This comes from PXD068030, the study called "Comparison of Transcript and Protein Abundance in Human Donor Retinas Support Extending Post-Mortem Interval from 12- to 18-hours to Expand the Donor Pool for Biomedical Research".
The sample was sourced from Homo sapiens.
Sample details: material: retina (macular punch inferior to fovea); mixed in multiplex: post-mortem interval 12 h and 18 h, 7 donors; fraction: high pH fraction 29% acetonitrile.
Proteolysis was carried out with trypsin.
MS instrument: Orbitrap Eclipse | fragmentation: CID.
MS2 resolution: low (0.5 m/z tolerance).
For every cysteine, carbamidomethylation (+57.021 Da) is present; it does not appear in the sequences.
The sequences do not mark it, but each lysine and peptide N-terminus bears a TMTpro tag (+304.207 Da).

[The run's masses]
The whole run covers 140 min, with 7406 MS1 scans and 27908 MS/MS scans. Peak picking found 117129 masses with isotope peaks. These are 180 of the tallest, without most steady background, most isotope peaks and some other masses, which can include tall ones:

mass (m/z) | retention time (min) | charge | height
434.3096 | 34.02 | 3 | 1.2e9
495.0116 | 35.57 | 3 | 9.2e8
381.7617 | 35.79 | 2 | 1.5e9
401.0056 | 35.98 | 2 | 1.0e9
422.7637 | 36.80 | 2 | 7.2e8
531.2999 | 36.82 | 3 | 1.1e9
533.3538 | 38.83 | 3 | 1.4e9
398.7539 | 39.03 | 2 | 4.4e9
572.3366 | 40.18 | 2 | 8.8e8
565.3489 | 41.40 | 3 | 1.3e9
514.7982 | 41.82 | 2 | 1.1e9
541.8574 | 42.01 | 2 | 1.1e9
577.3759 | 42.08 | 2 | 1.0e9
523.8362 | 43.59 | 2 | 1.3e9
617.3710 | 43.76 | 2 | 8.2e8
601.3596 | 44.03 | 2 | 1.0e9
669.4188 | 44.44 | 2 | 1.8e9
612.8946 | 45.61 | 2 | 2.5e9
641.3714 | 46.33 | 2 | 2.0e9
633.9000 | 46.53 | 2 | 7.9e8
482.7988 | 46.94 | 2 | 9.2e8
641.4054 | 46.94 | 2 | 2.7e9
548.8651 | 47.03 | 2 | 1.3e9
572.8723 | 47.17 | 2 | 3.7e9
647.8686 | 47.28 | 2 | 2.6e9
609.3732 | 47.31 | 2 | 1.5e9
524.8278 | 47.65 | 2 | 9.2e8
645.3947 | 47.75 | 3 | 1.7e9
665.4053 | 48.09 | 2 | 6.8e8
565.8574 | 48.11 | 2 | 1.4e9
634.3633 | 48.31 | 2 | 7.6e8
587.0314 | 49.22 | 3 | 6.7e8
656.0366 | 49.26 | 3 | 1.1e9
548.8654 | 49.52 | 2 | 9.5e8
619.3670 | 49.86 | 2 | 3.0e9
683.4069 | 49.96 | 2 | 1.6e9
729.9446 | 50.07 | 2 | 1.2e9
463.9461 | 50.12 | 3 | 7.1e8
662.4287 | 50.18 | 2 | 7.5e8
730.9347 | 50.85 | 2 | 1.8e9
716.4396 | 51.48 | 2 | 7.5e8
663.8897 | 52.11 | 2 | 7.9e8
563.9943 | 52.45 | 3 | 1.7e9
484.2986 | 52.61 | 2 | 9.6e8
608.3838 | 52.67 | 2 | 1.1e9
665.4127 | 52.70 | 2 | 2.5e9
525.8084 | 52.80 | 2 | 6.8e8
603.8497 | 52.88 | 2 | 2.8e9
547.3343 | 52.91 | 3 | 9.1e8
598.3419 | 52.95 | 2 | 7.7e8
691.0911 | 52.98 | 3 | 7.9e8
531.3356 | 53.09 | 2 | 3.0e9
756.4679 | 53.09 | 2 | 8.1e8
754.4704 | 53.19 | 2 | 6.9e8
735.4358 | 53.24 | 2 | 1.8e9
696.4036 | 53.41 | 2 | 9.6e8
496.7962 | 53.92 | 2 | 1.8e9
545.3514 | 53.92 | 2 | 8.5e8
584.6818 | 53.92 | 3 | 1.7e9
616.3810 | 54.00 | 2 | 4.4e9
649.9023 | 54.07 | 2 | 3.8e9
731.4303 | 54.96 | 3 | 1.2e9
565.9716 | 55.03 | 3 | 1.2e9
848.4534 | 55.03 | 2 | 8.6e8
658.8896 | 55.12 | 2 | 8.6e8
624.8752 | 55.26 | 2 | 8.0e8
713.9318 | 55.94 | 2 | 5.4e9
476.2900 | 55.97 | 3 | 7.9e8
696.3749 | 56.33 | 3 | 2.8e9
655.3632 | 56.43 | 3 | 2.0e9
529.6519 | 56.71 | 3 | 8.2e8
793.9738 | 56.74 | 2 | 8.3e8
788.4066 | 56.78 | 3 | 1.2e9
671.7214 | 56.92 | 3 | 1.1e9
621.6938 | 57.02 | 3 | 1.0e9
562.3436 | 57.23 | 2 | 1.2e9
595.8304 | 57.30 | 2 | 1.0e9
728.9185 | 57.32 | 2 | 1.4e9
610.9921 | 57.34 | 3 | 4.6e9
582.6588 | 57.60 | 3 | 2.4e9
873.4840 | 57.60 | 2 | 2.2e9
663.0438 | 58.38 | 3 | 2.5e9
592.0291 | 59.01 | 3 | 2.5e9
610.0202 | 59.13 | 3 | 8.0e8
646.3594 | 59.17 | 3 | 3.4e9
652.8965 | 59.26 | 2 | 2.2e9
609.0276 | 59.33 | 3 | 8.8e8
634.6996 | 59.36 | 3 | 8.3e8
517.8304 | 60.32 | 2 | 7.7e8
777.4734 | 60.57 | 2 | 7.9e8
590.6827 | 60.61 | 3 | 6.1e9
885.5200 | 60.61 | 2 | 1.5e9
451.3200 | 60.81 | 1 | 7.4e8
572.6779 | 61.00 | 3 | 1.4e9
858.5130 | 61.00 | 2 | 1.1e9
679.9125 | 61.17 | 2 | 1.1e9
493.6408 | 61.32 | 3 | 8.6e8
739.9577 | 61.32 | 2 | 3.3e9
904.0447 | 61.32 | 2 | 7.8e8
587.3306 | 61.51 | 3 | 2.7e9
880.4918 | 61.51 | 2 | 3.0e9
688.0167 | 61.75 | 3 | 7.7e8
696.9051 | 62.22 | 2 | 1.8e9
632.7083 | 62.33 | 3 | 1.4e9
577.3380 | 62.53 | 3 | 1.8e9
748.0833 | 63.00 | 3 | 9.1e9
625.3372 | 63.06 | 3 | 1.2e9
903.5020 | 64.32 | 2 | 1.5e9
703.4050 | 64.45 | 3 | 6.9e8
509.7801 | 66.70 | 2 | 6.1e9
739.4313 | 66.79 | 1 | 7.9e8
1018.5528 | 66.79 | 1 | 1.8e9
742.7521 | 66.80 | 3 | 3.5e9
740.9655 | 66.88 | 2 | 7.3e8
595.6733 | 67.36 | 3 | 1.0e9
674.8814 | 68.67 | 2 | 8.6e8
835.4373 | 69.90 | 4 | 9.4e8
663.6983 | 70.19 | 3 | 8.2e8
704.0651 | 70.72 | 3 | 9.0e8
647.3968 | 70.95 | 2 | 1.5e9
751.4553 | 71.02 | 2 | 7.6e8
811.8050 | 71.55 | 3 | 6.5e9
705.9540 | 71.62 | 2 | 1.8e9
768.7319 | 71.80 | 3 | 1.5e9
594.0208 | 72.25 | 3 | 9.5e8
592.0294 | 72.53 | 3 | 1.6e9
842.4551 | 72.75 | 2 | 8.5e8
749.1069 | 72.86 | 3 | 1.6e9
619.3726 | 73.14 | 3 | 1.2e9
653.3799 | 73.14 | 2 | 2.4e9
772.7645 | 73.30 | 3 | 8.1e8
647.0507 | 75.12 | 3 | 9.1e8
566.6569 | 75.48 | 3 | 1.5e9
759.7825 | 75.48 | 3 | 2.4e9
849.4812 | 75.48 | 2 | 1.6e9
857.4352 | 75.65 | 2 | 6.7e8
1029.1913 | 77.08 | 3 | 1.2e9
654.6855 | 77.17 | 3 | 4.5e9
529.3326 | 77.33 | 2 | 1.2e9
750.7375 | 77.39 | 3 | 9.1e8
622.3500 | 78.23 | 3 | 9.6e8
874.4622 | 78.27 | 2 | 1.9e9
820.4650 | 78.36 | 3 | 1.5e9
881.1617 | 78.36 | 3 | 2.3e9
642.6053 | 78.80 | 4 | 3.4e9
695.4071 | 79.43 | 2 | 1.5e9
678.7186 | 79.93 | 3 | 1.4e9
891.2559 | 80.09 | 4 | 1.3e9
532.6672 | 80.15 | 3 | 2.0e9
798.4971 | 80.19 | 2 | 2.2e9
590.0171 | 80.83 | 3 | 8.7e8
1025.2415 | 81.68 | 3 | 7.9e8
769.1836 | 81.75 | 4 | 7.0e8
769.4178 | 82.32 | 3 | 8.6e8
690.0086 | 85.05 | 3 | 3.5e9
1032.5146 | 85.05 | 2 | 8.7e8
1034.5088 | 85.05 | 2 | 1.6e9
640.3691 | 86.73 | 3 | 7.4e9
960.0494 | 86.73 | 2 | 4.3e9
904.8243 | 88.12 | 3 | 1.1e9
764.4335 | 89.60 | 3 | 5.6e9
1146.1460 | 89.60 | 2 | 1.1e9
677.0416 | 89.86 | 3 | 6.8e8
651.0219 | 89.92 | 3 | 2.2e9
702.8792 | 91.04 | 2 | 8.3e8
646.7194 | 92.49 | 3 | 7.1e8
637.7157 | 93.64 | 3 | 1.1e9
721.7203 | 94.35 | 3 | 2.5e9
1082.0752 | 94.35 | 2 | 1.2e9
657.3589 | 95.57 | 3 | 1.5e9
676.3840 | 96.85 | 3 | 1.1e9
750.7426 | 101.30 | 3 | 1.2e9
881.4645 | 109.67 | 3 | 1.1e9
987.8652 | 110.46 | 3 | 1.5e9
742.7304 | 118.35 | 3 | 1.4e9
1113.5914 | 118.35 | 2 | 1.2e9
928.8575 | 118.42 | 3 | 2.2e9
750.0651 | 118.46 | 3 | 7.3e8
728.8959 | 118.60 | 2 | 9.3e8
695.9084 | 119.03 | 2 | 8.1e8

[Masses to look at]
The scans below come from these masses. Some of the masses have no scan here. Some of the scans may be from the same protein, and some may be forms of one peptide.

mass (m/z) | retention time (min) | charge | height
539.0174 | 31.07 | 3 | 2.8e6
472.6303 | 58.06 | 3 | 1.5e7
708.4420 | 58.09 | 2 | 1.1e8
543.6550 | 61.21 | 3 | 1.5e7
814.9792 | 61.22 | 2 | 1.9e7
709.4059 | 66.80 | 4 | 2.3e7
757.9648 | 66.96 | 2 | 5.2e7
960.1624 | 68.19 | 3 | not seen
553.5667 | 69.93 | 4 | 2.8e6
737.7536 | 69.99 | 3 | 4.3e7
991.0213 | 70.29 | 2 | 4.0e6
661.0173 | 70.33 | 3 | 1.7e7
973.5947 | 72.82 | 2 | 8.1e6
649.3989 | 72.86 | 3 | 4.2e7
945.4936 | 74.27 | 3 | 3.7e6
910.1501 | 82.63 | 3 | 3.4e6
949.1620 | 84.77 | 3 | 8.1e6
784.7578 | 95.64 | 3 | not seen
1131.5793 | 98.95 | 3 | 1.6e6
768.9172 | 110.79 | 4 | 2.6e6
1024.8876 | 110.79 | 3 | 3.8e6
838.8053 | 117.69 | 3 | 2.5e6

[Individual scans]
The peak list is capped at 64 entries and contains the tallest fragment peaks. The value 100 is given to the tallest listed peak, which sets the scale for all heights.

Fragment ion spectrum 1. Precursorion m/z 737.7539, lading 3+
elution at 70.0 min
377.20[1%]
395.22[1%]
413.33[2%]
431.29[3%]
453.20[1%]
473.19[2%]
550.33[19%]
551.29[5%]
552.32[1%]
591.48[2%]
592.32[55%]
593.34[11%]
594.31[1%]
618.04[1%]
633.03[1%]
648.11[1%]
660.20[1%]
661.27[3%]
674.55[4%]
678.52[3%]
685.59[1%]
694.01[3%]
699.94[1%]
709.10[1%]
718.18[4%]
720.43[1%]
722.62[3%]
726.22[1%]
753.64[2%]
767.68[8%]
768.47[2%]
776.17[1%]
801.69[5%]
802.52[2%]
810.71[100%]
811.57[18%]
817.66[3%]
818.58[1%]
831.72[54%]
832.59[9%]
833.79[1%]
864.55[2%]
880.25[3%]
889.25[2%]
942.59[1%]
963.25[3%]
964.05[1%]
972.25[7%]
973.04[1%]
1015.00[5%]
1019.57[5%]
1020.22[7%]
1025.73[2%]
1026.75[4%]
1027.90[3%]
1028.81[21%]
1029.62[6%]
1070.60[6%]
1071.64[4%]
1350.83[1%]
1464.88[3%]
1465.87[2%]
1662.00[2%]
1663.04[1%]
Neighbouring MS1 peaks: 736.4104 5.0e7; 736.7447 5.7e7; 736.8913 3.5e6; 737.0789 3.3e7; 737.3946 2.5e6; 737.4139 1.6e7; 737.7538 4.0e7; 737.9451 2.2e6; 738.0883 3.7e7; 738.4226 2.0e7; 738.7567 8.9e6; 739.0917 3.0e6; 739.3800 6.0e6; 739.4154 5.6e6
Call: ATDLRPIYISVQPPSLH
Confidence: 99%
Source protein: Guanylate kinase (GUK1, Q16774)
Annotated peaks: 431.29 b5++ | 550.33 y5 | 551.29 y5 isotope | 592.32 b3 | 593.34 b3 isotope | 661.27 y6-NH3 | 674.55 b9++ | 678.52 y6 | 718.18 b10++ | 767.68 b11++ | 801.69 y14-H2O++ | 810.71 y14++ | 831.72 b12++ | 880.25 b13++ | 963.25 b15-H2O++ | 972.25 b15++ | 1019.57 b16-H2O++ | 1028.81 b16++ | 1662.00 b12 | 1663.04 b12 isotope

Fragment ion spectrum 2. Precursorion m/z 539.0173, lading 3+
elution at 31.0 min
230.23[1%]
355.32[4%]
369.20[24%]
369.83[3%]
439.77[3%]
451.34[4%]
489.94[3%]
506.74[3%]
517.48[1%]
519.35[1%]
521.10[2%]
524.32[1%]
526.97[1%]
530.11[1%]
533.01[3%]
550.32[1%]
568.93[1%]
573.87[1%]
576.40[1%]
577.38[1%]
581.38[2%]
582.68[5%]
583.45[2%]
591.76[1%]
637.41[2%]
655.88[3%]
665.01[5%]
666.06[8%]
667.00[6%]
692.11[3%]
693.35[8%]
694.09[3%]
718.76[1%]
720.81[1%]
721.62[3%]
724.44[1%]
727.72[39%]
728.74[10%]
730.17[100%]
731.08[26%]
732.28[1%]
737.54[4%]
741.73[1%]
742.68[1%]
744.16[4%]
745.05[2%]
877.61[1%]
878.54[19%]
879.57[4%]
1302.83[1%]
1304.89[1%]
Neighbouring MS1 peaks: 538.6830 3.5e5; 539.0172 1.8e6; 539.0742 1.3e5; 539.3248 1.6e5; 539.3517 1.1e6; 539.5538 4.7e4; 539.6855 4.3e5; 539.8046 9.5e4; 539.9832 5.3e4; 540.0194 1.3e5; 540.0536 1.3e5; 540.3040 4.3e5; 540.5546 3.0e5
Call: KPGSSVK
Confidence: 99%
Source protein: Immunoglobulin heavy variable 1-69D (IGHV1-69D, A0A0B4J2H0) (or a close relative)
Annotated peaks: 369.20 b1++ | 439.77 y6++ | 451.34 y1 | 489.94 b4++ | 724.44 y4 | 737.54 b1 | 878.54 y6 | 879.57 y6 isotope

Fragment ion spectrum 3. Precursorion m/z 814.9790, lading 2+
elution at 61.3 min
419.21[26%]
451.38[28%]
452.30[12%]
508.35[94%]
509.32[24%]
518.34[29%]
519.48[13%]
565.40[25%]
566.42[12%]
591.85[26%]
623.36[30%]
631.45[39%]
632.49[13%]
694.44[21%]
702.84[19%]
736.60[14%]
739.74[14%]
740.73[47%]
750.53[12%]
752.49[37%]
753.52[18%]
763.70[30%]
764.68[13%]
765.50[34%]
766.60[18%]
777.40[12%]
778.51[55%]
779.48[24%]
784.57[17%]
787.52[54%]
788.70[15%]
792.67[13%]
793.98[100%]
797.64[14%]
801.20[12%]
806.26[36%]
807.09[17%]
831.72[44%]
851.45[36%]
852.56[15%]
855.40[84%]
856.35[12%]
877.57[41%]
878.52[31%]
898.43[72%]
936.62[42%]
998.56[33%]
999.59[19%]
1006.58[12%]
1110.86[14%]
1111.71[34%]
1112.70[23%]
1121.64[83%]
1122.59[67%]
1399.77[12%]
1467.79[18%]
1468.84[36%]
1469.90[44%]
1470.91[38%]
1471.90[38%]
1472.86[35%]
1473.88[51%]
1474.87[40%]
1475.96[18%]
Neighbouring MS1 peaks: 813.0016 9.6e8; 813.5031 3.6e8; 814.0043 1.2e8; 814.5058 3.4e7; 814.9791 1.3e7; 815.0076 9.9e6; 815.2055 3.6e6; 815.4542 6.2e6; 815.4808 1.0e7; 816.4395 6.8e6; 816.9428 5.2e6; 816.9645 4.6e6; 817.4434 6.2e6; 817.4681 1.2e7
Call: NVLFVEDGK
Confidence: 99%
Source protein: AP-2 complex subunit beta (AP2B1, P63010)
Annotated peaks: 419.21 b1 | 451.38 y1 | 508.35 y2 | 509.32 y2 isotope | 518.34 b2 | 519.48 b2 isotope | 623.36 y3 | 631.45 b3 | 632.49 b3 isotope | 750.53 a4 | 752.49 y4 | 753.52 y4 isotope | 778.51 b4 | 779.48 b4 isotope | 806.26 prec-H2O++ | 851.45 y5 | 852.56 y5 isotope | 877.57 b5 | 998.56 y6 | 999.59 y6 isotope | 1006.58 b6 | 1111.71 y7 | 1112.70 y7 isotope | 1121.64 b7 | 1122.59 b7 isotope

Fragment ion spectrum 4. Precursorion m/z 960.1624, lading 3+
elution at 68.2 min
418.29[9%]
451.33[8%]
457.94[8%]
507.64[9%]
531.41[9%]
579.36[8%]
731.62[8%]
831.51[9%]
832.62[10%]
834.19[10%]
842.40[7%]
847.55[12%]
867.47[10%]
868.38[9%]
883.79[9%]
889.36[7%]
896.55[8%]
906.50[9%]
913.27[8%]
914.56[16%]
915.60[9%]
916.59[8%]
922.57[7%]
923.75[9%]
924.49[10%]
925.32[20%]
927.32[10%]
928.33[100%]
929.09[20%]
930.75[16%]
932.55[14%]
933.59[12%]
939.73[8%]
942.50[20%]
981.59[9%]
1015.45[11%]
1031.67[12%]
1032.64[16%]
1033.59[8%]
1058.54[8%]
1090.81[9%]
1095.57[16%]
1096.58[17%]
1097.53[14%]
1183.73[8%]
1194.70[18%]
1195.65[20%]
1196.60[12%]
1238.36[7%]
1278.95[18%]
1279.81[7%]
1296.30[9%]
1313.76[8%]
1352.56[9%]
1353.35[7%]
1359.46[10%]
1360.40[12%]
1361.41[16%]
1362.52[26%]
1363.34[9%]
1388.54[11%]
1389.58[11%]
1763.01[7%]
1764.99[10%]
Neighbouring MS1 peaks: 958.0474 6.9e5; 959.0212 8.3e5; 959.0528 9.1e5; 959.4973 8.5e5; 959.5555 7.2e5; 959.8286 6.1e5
Call: VTGPTATVYGCGTLVDLCQ[+0.9840]GPHLR with an M+1 precursor
Confidence: 80%
Close rivals: something else (prob. 20%)
Source protein: Threonine--tRNA ligase, mitochondrial (TARS2, Q9BW92), if the peptide is right
Annotated peaks: 579.36 y5 | 831.51 b6 | 842.40 y15++ | 914.56 b7-H2O | 915.60 b7-H2O isotope | 932.55 b7 | 981.59 y8 | 1031.67 b8 | 1096.58 y9 | 1097.53 y9 isotope | 1194.70 b9 | 1195.65 y10 | 1196.60 y10 isotope | 1352.56 b23++

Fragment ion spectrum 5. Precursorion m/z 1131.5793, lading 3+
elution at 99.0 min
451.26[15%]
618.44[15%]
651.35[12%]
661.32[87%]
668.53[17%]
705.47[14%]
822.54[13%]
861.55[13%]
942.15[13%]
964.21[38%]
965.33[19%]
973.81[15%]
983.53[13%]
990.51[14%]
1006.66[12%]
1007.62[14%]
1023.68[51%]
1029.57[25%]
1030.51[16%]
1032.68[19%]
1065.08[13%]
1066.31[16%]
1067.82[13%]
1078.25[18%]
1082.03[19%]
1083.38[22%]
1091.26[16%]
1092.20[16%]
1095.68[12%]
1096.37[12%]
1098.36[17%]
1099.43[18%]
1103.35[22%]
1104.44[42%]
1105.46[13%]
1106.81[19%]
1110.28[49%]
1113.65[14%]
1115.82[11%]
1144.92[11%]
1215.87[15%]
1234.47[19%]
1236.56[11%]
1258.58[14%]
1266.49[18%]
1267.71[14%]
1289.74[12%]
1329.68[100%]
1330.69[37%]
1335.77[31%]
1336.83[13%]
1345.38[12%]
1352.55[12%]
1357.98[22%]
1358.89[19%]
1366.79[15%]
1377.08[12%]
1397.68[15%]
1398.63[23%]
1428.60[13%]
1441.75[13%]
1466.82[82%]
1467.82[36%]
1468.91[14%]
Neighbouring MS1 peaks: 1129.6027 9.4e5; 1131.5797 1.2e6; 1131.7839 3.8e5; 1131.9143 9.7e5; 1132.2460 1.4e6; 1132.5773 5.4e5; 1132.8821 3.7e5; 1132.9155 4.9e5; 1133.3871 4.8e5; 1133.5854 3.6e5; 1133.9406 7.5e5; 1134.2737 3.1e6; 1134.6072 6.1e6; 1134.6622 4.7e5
Call: TVLSPGFTEVMPWQSVPLEESLPTCQR
Confidence: 99%
Source protein: DNA topoisomerase 3-beta-1 (TOP3B, O95985)
Annotated peaks: 618.44 b3 | 661.32 y5 | 705.47 b4 | 822.54 y14++ | 861.55 y7 | 964.21 y16++ | 990.51 y8 | 1006.66 b7 | 1023.68 b16-H2O++ | 1029.57 y17++ | 1032.68 b16++ | 1236.56 b9 | 1329.68 y11 | 1330.69 y11 isotope | 1335.77 b10 | 1336.83 b10 isotope | 1357.98 b22-H2O++ | 1366.79 b22++ | 1428.60 y12 | 1466.82 b11 | 1467.82 b11 isotope

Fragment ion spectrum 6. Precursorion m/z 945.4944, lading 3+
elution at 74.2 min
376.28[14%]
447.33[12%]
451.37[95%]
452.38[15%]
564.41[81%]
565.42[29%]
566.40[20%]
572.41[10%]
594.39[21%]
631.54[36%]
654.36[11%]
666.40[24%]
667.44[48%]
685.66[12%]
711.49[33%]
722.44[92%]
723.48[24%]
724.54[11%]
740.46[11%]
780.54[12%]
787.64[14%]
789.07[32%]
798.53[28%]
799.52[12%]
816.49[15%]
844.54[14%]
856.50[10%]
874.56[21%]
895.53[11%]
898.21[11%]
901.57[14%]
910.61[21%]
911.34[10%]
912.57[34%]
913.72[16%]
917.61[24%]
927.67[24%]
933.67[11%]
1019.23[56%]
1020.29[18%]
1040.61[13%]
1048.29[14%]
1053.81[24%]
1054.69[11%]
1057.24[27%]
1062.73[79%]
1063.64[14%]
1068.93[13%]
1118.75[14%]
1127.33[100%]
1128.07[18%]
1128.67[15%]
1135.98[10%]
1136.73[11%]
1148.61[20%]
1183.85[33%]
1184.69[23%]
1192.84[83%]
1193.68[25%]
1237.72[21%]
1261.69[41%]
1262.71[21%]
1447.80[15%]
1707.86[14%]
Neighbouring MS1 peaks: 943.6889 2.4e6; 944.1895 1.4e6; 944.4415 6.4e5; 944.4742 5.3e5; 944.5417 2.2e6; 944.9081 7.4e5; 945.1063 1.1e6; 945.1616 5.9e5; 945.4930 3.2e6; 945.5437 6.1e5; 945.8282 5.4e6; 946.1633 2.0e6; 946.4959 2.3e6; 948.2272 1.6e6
Call: AAFQPNSQIGEEMSQNSFIK
Confidence: 99%
Source protein: Apoptotic chromatin condensation inducer in the nucleus (ACIN1, Q9UKV3)
Annotated peaks: 376.28 b1 | 447.33 b2 | 451.37 y1 | 452.38 y1 isotope | 564.41 y2 | 565.42 y2 isotope | 594.39 b3 | 631.54 b9++ | 711.49 y3 | 722.44 b4 | 723.48 b4 isotope | 780.54 y4-H2O | 787.64 y11++ | 789.07 b12++ | 798.53 y4 | 799.52 y4 isotope | 895.53 y5-NH3 | 898.21 b14++ | 912.57 y5 | 913.72 y5 isotope | 933.67 b6 | 1019.23 b16++ | 1040.61 y6 | 1057.24 y16++ | 1062.73 b17++ | 1127.33 b18-H2O++ | 1135.98 b18++ | 1148.61 b8 | 1183.85 b19-H2O++ | 1192.84 b19++ | 1261.69 b9 | 1262.71 b9 isotope | 1447.80 b11 | 1707.86 b13

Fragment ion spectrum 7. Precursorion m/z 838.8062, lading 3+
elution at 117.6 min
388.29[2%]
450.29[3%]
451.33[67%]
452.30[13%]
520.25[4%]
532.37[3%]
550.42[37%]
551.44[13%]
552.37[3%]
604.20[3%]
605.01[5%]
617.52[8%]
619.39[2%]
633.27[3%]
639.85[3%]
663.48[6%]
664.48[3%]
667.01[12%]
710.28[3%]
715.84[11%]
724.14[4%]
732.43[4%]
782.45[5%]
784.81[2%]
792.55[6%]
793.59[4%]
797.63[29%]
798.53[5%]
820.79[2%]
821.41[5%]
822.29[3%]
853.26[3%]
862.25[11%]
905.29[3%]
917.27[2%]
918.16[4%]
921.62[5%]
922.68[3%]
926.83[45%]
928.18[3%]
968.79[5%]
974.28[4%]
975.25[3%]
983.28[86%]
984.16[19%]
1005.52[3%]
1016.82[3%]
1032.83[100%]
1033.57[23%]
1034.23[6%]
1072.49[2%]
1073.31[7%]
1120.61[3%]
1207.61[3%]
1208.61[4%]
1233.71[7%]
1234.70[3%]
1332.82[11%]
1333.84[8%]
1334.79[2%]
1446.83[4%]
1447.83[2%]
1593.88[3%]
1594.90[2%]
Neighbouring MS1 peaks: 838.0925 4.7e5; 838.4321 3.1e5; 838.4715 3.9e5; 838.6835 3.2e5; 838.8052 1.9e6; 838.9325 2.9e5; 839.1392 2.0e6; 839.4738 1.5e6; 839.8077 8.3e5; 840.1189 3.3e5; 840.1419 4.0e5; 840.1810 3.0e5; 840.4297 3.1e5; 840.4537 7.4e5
Call: FVPDLEDIVNFEELVK
Confidence: 99%
Source protein: WASH complex subunit 4 (WASHC4, Q2M389)
Annotated peaks: 451.33 y1 | 532.37 y2-H2O | 550.42 y2 | 617.52 b8++ | 663.48 y3 | 664.48 y3 isotope | 667.01 b9++ | 792.55 y4 | 793.59 y4 isotope | 797.63 b11++ | 862.25 b12++ | 921.62 y5 | 922.68 y5 isotope | 926.83 b13++ | 983.28 b14++ | 1005.52 b6 | 1032.83 b15++ | 1120.61 b7 | 1233.71 b8 | 1234.70 b8 isotope | 1332.82 b9 | 1333.84 b9 isotope | 1446.83 b10 | 1447.83 b10 isotope | 1593.88 b11 | 1594.90 b11 isotope

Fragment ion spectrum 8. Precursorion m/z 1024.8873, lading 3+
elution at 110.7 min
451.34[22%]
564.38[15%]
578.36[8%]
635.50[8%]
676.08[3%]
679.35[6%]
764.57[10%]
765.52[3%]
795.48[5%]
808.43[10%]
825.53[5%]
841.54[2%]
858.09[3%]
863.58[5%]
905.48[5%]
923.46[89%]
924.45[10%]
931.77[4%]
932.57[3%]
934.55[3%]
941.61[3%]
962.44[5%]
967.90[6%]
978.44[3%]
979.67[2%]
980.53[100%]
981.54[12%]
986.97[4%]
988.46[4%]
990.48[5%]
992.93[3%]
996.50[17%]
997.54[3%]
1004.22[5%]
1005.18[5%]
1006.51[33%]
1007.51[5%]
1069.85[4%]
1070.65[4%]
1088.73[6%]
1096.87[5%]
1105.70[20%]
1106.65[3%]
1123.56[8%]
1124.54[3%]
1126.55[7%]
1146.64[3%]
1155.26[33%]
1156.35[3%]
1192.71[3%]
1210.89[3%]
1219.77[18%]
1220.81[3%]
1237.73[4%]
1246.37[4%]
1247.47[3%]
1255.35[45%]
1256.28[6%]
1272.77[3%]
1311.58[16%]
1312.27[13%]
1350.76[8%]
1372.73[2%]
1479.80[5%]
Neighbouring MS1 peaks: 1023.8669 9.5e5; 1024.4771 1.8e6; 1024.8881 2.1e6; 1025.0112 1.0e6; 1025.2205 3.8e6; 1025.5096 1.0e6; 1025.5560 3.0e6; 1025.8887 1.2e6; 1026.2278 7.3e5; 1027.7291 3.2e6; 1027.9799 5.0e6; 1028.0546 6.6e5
Call: LMFVNDVNLENSSLEEAVEALK
Confidence: 99%
Source protein: Multiple PDZ domain protein (MPDZ, O75970)
Annotated peaks: 451.34 y1 | 564.38 y2 | 635.50 y3 | 764.57 y4 | 765.52 y4 isotope | 795.48 b4 | 863.58 y5 | 934.55 y6 | 996.50 b15-H2O++ or a6 | 1006.51 b6-H2O | 1105.70 b17++ or b7-H2O | 1123.56 b7 | 1124.54 b7 isotope | 1155.26 b18++ | 1192.71 y8 | 1219.77 b19++ | 1237.73 b8 | 1255.35 b20++ | 1311.58 b21++ | 1350.76 b9

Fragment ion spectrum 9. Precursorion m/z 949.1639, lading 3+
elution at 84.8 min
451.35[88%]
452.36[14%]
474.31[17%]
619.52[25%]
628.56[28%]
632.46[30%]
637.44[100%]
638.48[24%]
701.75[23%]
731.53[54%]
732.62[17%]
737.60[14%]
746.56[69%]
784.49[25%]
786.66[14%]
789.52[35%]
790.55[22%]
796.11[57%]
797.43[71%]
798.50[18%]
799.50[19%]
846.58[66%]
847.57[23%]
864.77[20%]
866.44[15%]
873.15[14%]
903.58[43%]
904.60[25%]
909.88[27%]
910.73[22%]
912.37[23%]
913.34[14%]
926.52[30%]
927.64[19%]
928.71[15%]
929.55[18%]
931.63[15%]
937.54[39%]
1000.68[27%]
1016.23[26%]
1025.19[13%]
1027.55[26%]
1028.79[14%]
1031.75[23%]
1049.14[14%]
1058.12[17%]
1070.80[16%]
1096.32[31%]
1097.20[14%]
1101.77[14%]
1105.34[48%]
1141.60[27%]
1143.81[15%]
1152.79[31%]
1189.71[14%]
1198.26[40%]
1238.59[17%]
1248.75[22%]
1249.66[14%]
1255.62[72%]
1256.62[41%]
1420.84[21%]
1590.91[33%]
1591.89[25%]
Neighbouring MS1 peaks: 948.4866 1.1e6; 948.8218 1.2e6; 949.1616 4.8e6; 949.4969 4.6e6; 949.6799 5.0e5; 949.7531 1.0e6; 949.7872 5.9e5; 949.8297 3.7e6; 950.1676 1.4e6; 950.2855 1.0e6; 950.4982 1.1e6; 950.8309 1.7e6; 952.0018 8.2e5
Call: LTIVDTPGFGDAVNNTECWK
Confidence: 99%
Source protein: Septin-5 (SEPTIN5, Q99719) (or a close relative)
Annotated peaks: 451.35 y1 | 452.36 y1 isotope | 628.56 y7++ | 632.46 b3 | 637.44 y2 | 638.48 y2 isotope | 731.53 b4 | 732.62 b4 isotope | 737.60 b12-H2O++ | 746.56 b12++ | 796.11 b13++ | 797.43 y3 | 798.50 y3 isotope | 799.50 y11++ | 846.58 b5 | 847.57 b5 isotope | 873.15 y12++ | 909.88 b15++ | 926.52 y4 | 927.64 y4 isotope | 929.55 b6-H2O | 1000.68 y15++ | 1016.23 b17-H2O++ | 1025.19 b17++ | 1027.55 y5 | 1049.14 y16-H2O++ | 1058.12 y16++ | 1096.32 b18-H2O++ | 1101.77 b8 | 1105.34 b18++ | 1141.60 y6 | 1198.26 b19++ | 1238.59 y7-NH3 | 1248.75 b9 | 1249.66 b9 isotope | 1255.62 y7 | 1256.62 y7 isotope | 1420.84 b11 | 1590.91 b13 | 1591.89 b13 isotope

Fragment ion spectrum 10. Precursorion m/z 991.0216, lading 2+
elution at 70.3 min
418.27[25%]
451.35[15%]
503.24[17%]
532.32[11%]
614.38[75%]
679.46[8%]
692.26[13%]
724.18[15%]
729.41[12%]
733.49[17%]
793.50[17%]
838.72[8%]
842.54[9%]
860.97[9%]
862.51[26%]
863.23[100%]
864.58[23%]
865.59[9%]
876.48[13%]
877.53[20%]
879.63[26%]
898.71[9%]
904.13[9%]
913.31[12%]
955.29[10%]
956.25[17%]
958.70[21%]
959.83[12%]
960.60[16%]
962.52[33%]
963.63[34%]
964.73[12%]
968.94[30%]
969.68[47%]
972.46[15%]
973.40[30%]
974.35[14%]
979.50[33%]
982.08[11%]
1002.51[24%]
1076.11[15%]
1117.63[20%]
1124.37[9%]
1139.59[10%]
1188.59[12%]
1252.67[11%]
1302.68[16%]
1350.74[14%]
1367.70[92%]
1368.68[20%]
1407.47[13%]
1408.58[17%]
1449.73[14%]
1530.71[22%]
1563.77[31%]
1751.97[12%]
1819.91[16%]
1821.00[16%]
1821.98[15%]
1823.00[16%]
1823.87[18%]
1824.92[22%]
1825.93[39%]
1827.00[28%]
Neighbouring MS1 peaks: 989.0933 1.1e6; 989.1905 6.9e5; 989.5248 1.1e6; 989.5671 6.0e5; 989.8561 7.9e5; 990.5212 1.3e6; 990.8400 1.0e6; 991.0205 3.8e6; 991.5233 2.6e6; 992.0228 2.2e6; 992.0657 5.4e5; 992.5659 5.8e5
Call: LNFNADCLDYK
Confidence: 99%
Source protein: Homeobox protein OTX2 (OTX2, P32243)
Annotated peaks: 418.27 b1 | 451.35 y1 | 532.32 b2 | 614.38 y2 | 679.46 b3 | 729.41 y3 | 793.50 b4 | 842.54 y4 | 864.58 b5 | 865.59 b5 isotope | 962.52 b6-NH3 | 979.50 b6 | 982.08 prec-H2O++ | 1002.51 y5 | 1117.63 y6 | 1139.59 b7 | 1188.59 y7 | 1252.67 b8 | 1302.68 y8 | 1367.70 b9 | 1368.68 b9 isotope | 1449.73 y9 | 1530.71 b10 | 1563.77 y10

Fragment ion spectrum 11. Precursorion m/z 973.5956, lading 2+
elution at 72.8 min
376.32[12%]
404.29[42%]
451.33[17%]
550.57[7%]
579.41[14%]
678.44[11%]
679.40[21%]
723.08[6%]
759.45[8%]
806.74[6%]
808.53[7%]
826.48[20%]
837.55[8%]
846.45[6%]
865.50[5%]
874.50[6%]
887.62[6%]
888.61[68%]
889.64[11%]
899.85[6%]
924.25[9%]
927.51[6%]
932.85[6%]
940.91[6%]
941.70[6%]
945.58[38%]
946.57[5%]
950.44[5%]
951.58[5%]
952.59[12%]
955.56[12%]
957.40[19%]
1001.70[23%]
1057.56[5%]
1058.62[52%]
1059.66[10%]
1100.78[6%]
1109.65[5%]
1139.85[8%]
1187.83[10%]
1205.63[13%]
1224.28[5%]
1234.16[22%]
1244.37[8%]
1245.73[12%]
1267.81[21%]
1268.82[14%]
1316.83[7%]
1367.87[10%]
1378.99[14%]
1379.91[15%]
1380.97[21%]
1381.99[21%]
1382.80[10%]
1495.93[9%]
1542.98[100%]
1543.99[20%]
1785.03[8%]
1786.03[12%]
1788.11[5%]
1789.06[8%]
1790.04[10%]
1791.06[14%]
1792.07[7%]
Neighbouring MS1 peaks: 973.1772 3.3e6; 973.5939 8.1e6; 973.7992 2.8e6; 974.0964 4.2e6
Call: VPEESVLPLVQK
Confidence: 99%
Source protein: Apoptotic chromatin condensation inducer in the nucleus (ACIN1, Q9UKV3)
Annotated peaks: 376.32 a1 | 404.29 b1 | 451.33 y1 | 579.41 y2 | 678.44 y3 | 759.45 b4 | 846.45 b5 | 888.61 y5 | 889.64 y5 isotope | 927.51 b6-H2O | 945.58 b6 | 946.57 b6 isotope | 1001.70 y6 | 1058.62 b7 | 1059.66 b7 isotope | 1100.78 y7 | 1187.83 y8 | 1316.83 y9 | 1367.87 b10 | 1495.93 b11 | 1542.98 y11 | 1543.99 y11 isotope

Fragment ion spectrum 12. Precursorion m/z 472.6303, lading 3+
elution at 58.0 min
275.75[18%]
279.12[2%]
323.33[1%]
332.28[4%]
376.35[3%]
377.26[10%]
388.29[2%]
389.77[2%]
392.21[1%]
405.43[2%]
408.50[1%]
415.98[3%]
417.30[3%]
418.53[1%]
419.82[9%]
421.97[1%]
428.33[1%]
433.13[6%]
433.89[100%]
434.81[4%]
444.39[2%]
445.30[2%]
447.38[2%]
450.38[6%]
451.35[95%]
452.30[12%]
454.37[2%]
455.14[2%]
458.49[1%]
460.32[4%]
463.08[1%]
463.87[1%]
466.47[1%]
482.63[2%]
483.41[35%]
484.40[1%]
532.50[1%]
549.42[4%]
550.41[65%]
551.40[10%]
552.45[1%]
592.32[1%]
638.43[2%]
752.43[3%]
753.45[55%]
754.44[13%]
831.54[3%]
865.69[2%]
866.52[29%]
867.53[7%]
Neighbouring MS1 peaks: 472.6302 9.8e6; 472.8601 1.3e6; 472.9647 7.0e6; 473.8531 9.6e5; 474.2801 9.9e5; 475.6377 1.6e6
Call: FVSDIVK
Confidence: 99%
Source protein: Multiple PDZ domain protein (MPDZ, O75970)
Annotated peaks: 275.75 y2++ | 332.28 y3++ | 377.26 b4++ | 389.77 y4++ | 451.35 y1 | 550.41 y2 | 638.43 b3 | 753.45 b4 | 754.44 b4 isotope | 866.52 b5 | 867.53 b5 isotope

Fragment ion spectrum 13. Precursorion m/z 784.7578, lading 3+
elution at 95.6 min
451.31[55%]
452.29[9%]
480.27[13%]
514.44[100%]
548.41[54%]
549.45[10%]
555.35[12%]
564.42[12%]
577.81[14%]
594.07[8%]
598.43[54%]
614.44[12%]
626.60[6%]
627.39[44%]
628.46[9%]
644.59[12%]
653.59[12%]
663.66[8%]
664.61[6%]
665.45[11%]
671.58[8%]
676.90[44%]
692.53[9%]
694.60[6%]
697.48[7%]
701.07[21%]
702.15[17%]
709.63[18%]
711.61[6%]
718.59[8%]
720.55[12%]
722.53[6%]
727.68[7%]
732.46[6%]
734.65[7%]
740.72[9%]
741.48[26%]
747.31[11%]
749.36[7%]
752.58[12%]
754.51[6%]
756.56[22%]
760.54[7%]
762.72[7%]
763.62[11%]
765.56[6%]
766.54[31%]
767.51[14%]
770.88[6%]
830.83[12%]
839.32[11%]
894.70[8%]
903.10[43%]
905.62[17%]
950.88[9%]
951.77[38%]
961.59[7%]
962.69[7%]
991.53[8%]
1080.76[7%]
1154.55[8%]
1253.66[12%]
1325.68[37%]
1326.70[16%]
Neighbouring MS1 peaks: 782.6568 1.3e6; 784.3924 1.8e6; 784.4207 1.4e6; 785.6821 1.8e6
Call: none found

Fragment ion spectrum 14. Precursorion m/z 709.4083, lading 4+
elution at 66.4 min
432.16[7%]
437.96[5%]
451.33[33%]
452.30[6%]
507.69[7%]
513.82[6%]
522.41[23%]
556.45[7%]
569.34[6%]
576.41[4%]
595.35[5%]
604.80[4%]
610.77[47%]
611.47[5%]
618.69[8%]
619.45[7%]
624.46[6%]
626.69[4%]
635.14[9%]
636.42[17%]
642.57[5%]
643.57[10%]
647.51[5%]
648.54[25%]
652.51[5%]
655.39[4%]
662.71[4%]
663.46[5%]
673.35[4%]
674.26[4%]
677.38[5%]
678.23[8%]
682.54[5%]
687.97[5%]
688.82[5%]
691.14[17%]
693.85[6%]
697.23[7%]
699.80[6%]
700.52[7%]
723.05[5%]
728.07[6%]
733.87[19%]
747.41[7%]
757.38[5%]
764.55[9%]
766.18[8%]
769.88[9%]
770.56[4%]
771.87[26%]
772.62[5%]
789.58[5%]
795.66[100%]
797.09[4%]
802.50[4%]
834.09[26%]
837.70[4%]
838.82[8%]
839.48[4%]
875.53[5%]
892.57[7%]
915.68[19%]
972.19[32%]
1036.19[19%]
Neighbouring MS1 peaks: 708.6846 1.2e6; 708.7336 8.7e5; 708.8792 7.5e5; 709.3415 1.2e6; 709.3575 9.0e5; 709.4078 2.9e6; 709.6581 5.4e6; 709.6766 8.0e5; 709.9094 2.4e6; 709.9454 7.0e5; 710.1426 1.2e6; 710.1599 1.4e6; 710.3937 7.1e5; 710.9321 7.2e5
Call: LTEDKETLQYLQQNAK
Confidence: 99%
Source protein: Gamma-tubulin complex component 2 (TUBGCP2, Q9BSJ2)
Annotated peaks: 451.33 y1 | 452.30 y1 isotope | 522.41 y2 | 636.42 y3 | 648.54 b3 | 764.55 y4 | 769.88 b8++ | 834.09 b9++ | 875.53 y5-NH3 | 892.57 y5 | 915.68 b10++ | 972.19 b11++ | 1036.19 b12++

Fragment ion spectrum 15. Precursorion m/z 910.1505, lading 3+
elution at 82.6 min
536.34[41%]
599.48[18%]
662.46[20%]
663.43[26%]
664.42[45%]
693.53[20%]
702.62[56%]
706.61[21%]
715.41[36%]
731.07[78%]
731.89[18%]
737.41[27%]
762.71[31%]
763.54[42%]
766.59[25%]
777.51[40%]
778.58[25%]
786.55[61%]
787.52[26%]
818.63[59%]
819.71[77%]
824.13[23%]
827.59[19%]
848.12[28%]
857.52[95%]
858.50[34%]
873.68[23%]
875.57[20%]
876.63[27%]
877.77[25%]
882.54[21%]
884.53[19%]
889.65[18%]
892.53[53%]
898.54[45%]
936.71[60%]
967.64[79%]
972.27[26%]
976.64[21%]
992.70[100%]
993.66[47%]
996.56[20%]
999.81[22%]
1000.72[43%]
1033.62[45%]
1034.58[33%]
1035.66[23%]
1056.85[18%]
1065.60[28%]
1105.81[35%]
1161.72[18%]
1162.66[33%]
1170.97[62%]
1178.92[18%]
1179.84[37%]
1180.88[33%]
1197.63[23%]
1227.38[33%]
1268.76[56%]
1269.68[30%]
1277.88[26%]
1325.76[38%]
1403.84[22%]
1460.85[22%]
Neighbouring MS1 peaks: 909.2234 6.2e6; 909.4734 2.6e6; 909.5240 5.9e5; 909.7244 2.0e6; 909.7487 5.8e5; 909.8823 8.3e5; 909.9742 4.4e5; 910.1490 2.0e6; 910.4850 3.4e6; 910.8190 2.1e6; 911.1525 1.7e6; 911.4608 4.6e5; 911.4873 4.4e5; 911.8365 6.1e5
Call: AGGPGAAAGPGEAGPGSGAGTVLQFLTR
Confidence: 90%
Source protein: Voltage-dependent calcium channel beta subunit-associated regulatory protein (CBARP, Q8N350)
Annotated peaks: 536.34 y4 | 599.48 b12++ | 663.43 b14++ | 664.42 y5 | 693.53 y14-H2O++ | 702.62 y14++ | 715.41 b6 | 731.07 y15++ | 766.59 y16++ | 777.51 y6 | 778.58 y6 isotope | 786.55 b7 | 787.52 b7 isotope | 848.12 b19++ | 857.52 b8 | 858.50 b8 isotope | 876.63 y7 or b20++ | 936.71 y20++ | 967.64 b22-H2O++ | 972.27 y21++ | 976.64 b22++ | 1105.81 y10 | 1161.72 b25-H2O++ | 1162.66 y11 | 1170.97 b25++ | 1197.63 b12 | 1227.38 b26++ | 1268.76 b13 or b27-H2O++ | 1277.88 b27++ | 1325.76 b14 | 1403.84 y14 | 1460.85 y15

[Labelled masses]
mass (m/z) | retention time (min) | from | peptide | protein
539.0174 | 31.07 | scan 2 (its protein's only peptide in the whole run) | KPGSSVK | IGHV1-69D (or a close relative) (rests on one peptide)
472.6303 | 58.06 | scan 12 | FVSDIVK | MPDZ
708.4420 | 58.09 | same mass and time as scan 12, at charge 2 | FVSDIVK | MPDZ
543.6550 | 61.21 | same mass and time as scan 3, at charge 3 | NVLFVEDGK | AP2B1
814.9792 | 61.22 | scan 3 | NVLFVEDGK | AP2B1
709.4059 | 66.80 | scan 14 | LTEDKETLQYLQQNAK | TUBGCP2
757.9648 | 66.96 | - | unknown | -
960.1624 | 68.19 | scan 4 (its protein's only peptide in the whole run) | VTGPTATVYGCGTLVDLCQ[+0.9840]GPHLR with an M+1 precursor (uncertain) | TARS2, if the peptide is right (rests on one peptide)
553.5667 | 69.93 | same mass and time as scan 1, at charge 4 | ATDLRPIYISVQPPSLH | GUK1
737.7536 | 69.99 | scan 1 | ATDLRPIYISVQPPSLH | GUK1
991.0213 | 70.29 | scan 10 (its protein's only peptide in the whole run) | LNFNADCLDYK | OTX2 (rests on one peptide)
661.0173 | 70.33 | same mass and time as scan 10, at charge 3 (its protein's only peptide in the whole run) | LNFNADCLDYK | OTX2 (rests on one peptide)
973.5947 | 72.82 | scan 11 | VPEESVLPLVQK | ACIN1
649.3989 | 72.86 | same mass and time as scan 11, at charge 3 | VPEESVLPLVQK | ACIN1
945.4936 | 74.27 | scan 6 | AAFQPNSQIGEEMSQNSFIK | ACIN1
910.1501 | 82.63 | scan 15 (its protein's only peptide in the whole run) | AGGPGAAAGPGEAGPGSGAGTVLQFLTR | CBARP (rests on one peptide)
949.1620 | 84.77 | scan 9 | LTIVDTPGFGDAVNNTECWK | SEPTIN5 (or a close relative)
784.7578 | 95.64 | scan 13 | unknown | -
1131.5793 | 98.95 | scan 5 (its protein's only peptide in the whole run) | TVLSPGFTEVMPWQSVPLEESLPTCQR | TOP3B (rests on one peptide)
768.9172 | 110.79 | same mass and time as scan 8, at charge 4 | LMFVNDVNLENSSLEEAVEALK | MPDZ
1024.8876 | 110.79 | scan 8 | LMFVNDVNLENSSLEEAVEALK | MPDZ
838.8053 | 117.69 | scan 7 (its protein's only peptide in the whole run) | FVPDLEDIVNFEELVK | WASHC4 (rests on one peptide)

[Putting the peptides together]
- Scans 6 and 11: 2 peptides of Apoptotic chromatin condensation inducer in the nucleus (ACIN1, Q9UKV3). These scans cover residues 119-138 and 495-506 of its 1341 residues.
- Scans 8 and 12: 2 peptides of Multiple PDZ domain protein (MPDZ, O75970). These scans cover residues 751-772 and 1750-1756 of its 2070 residues.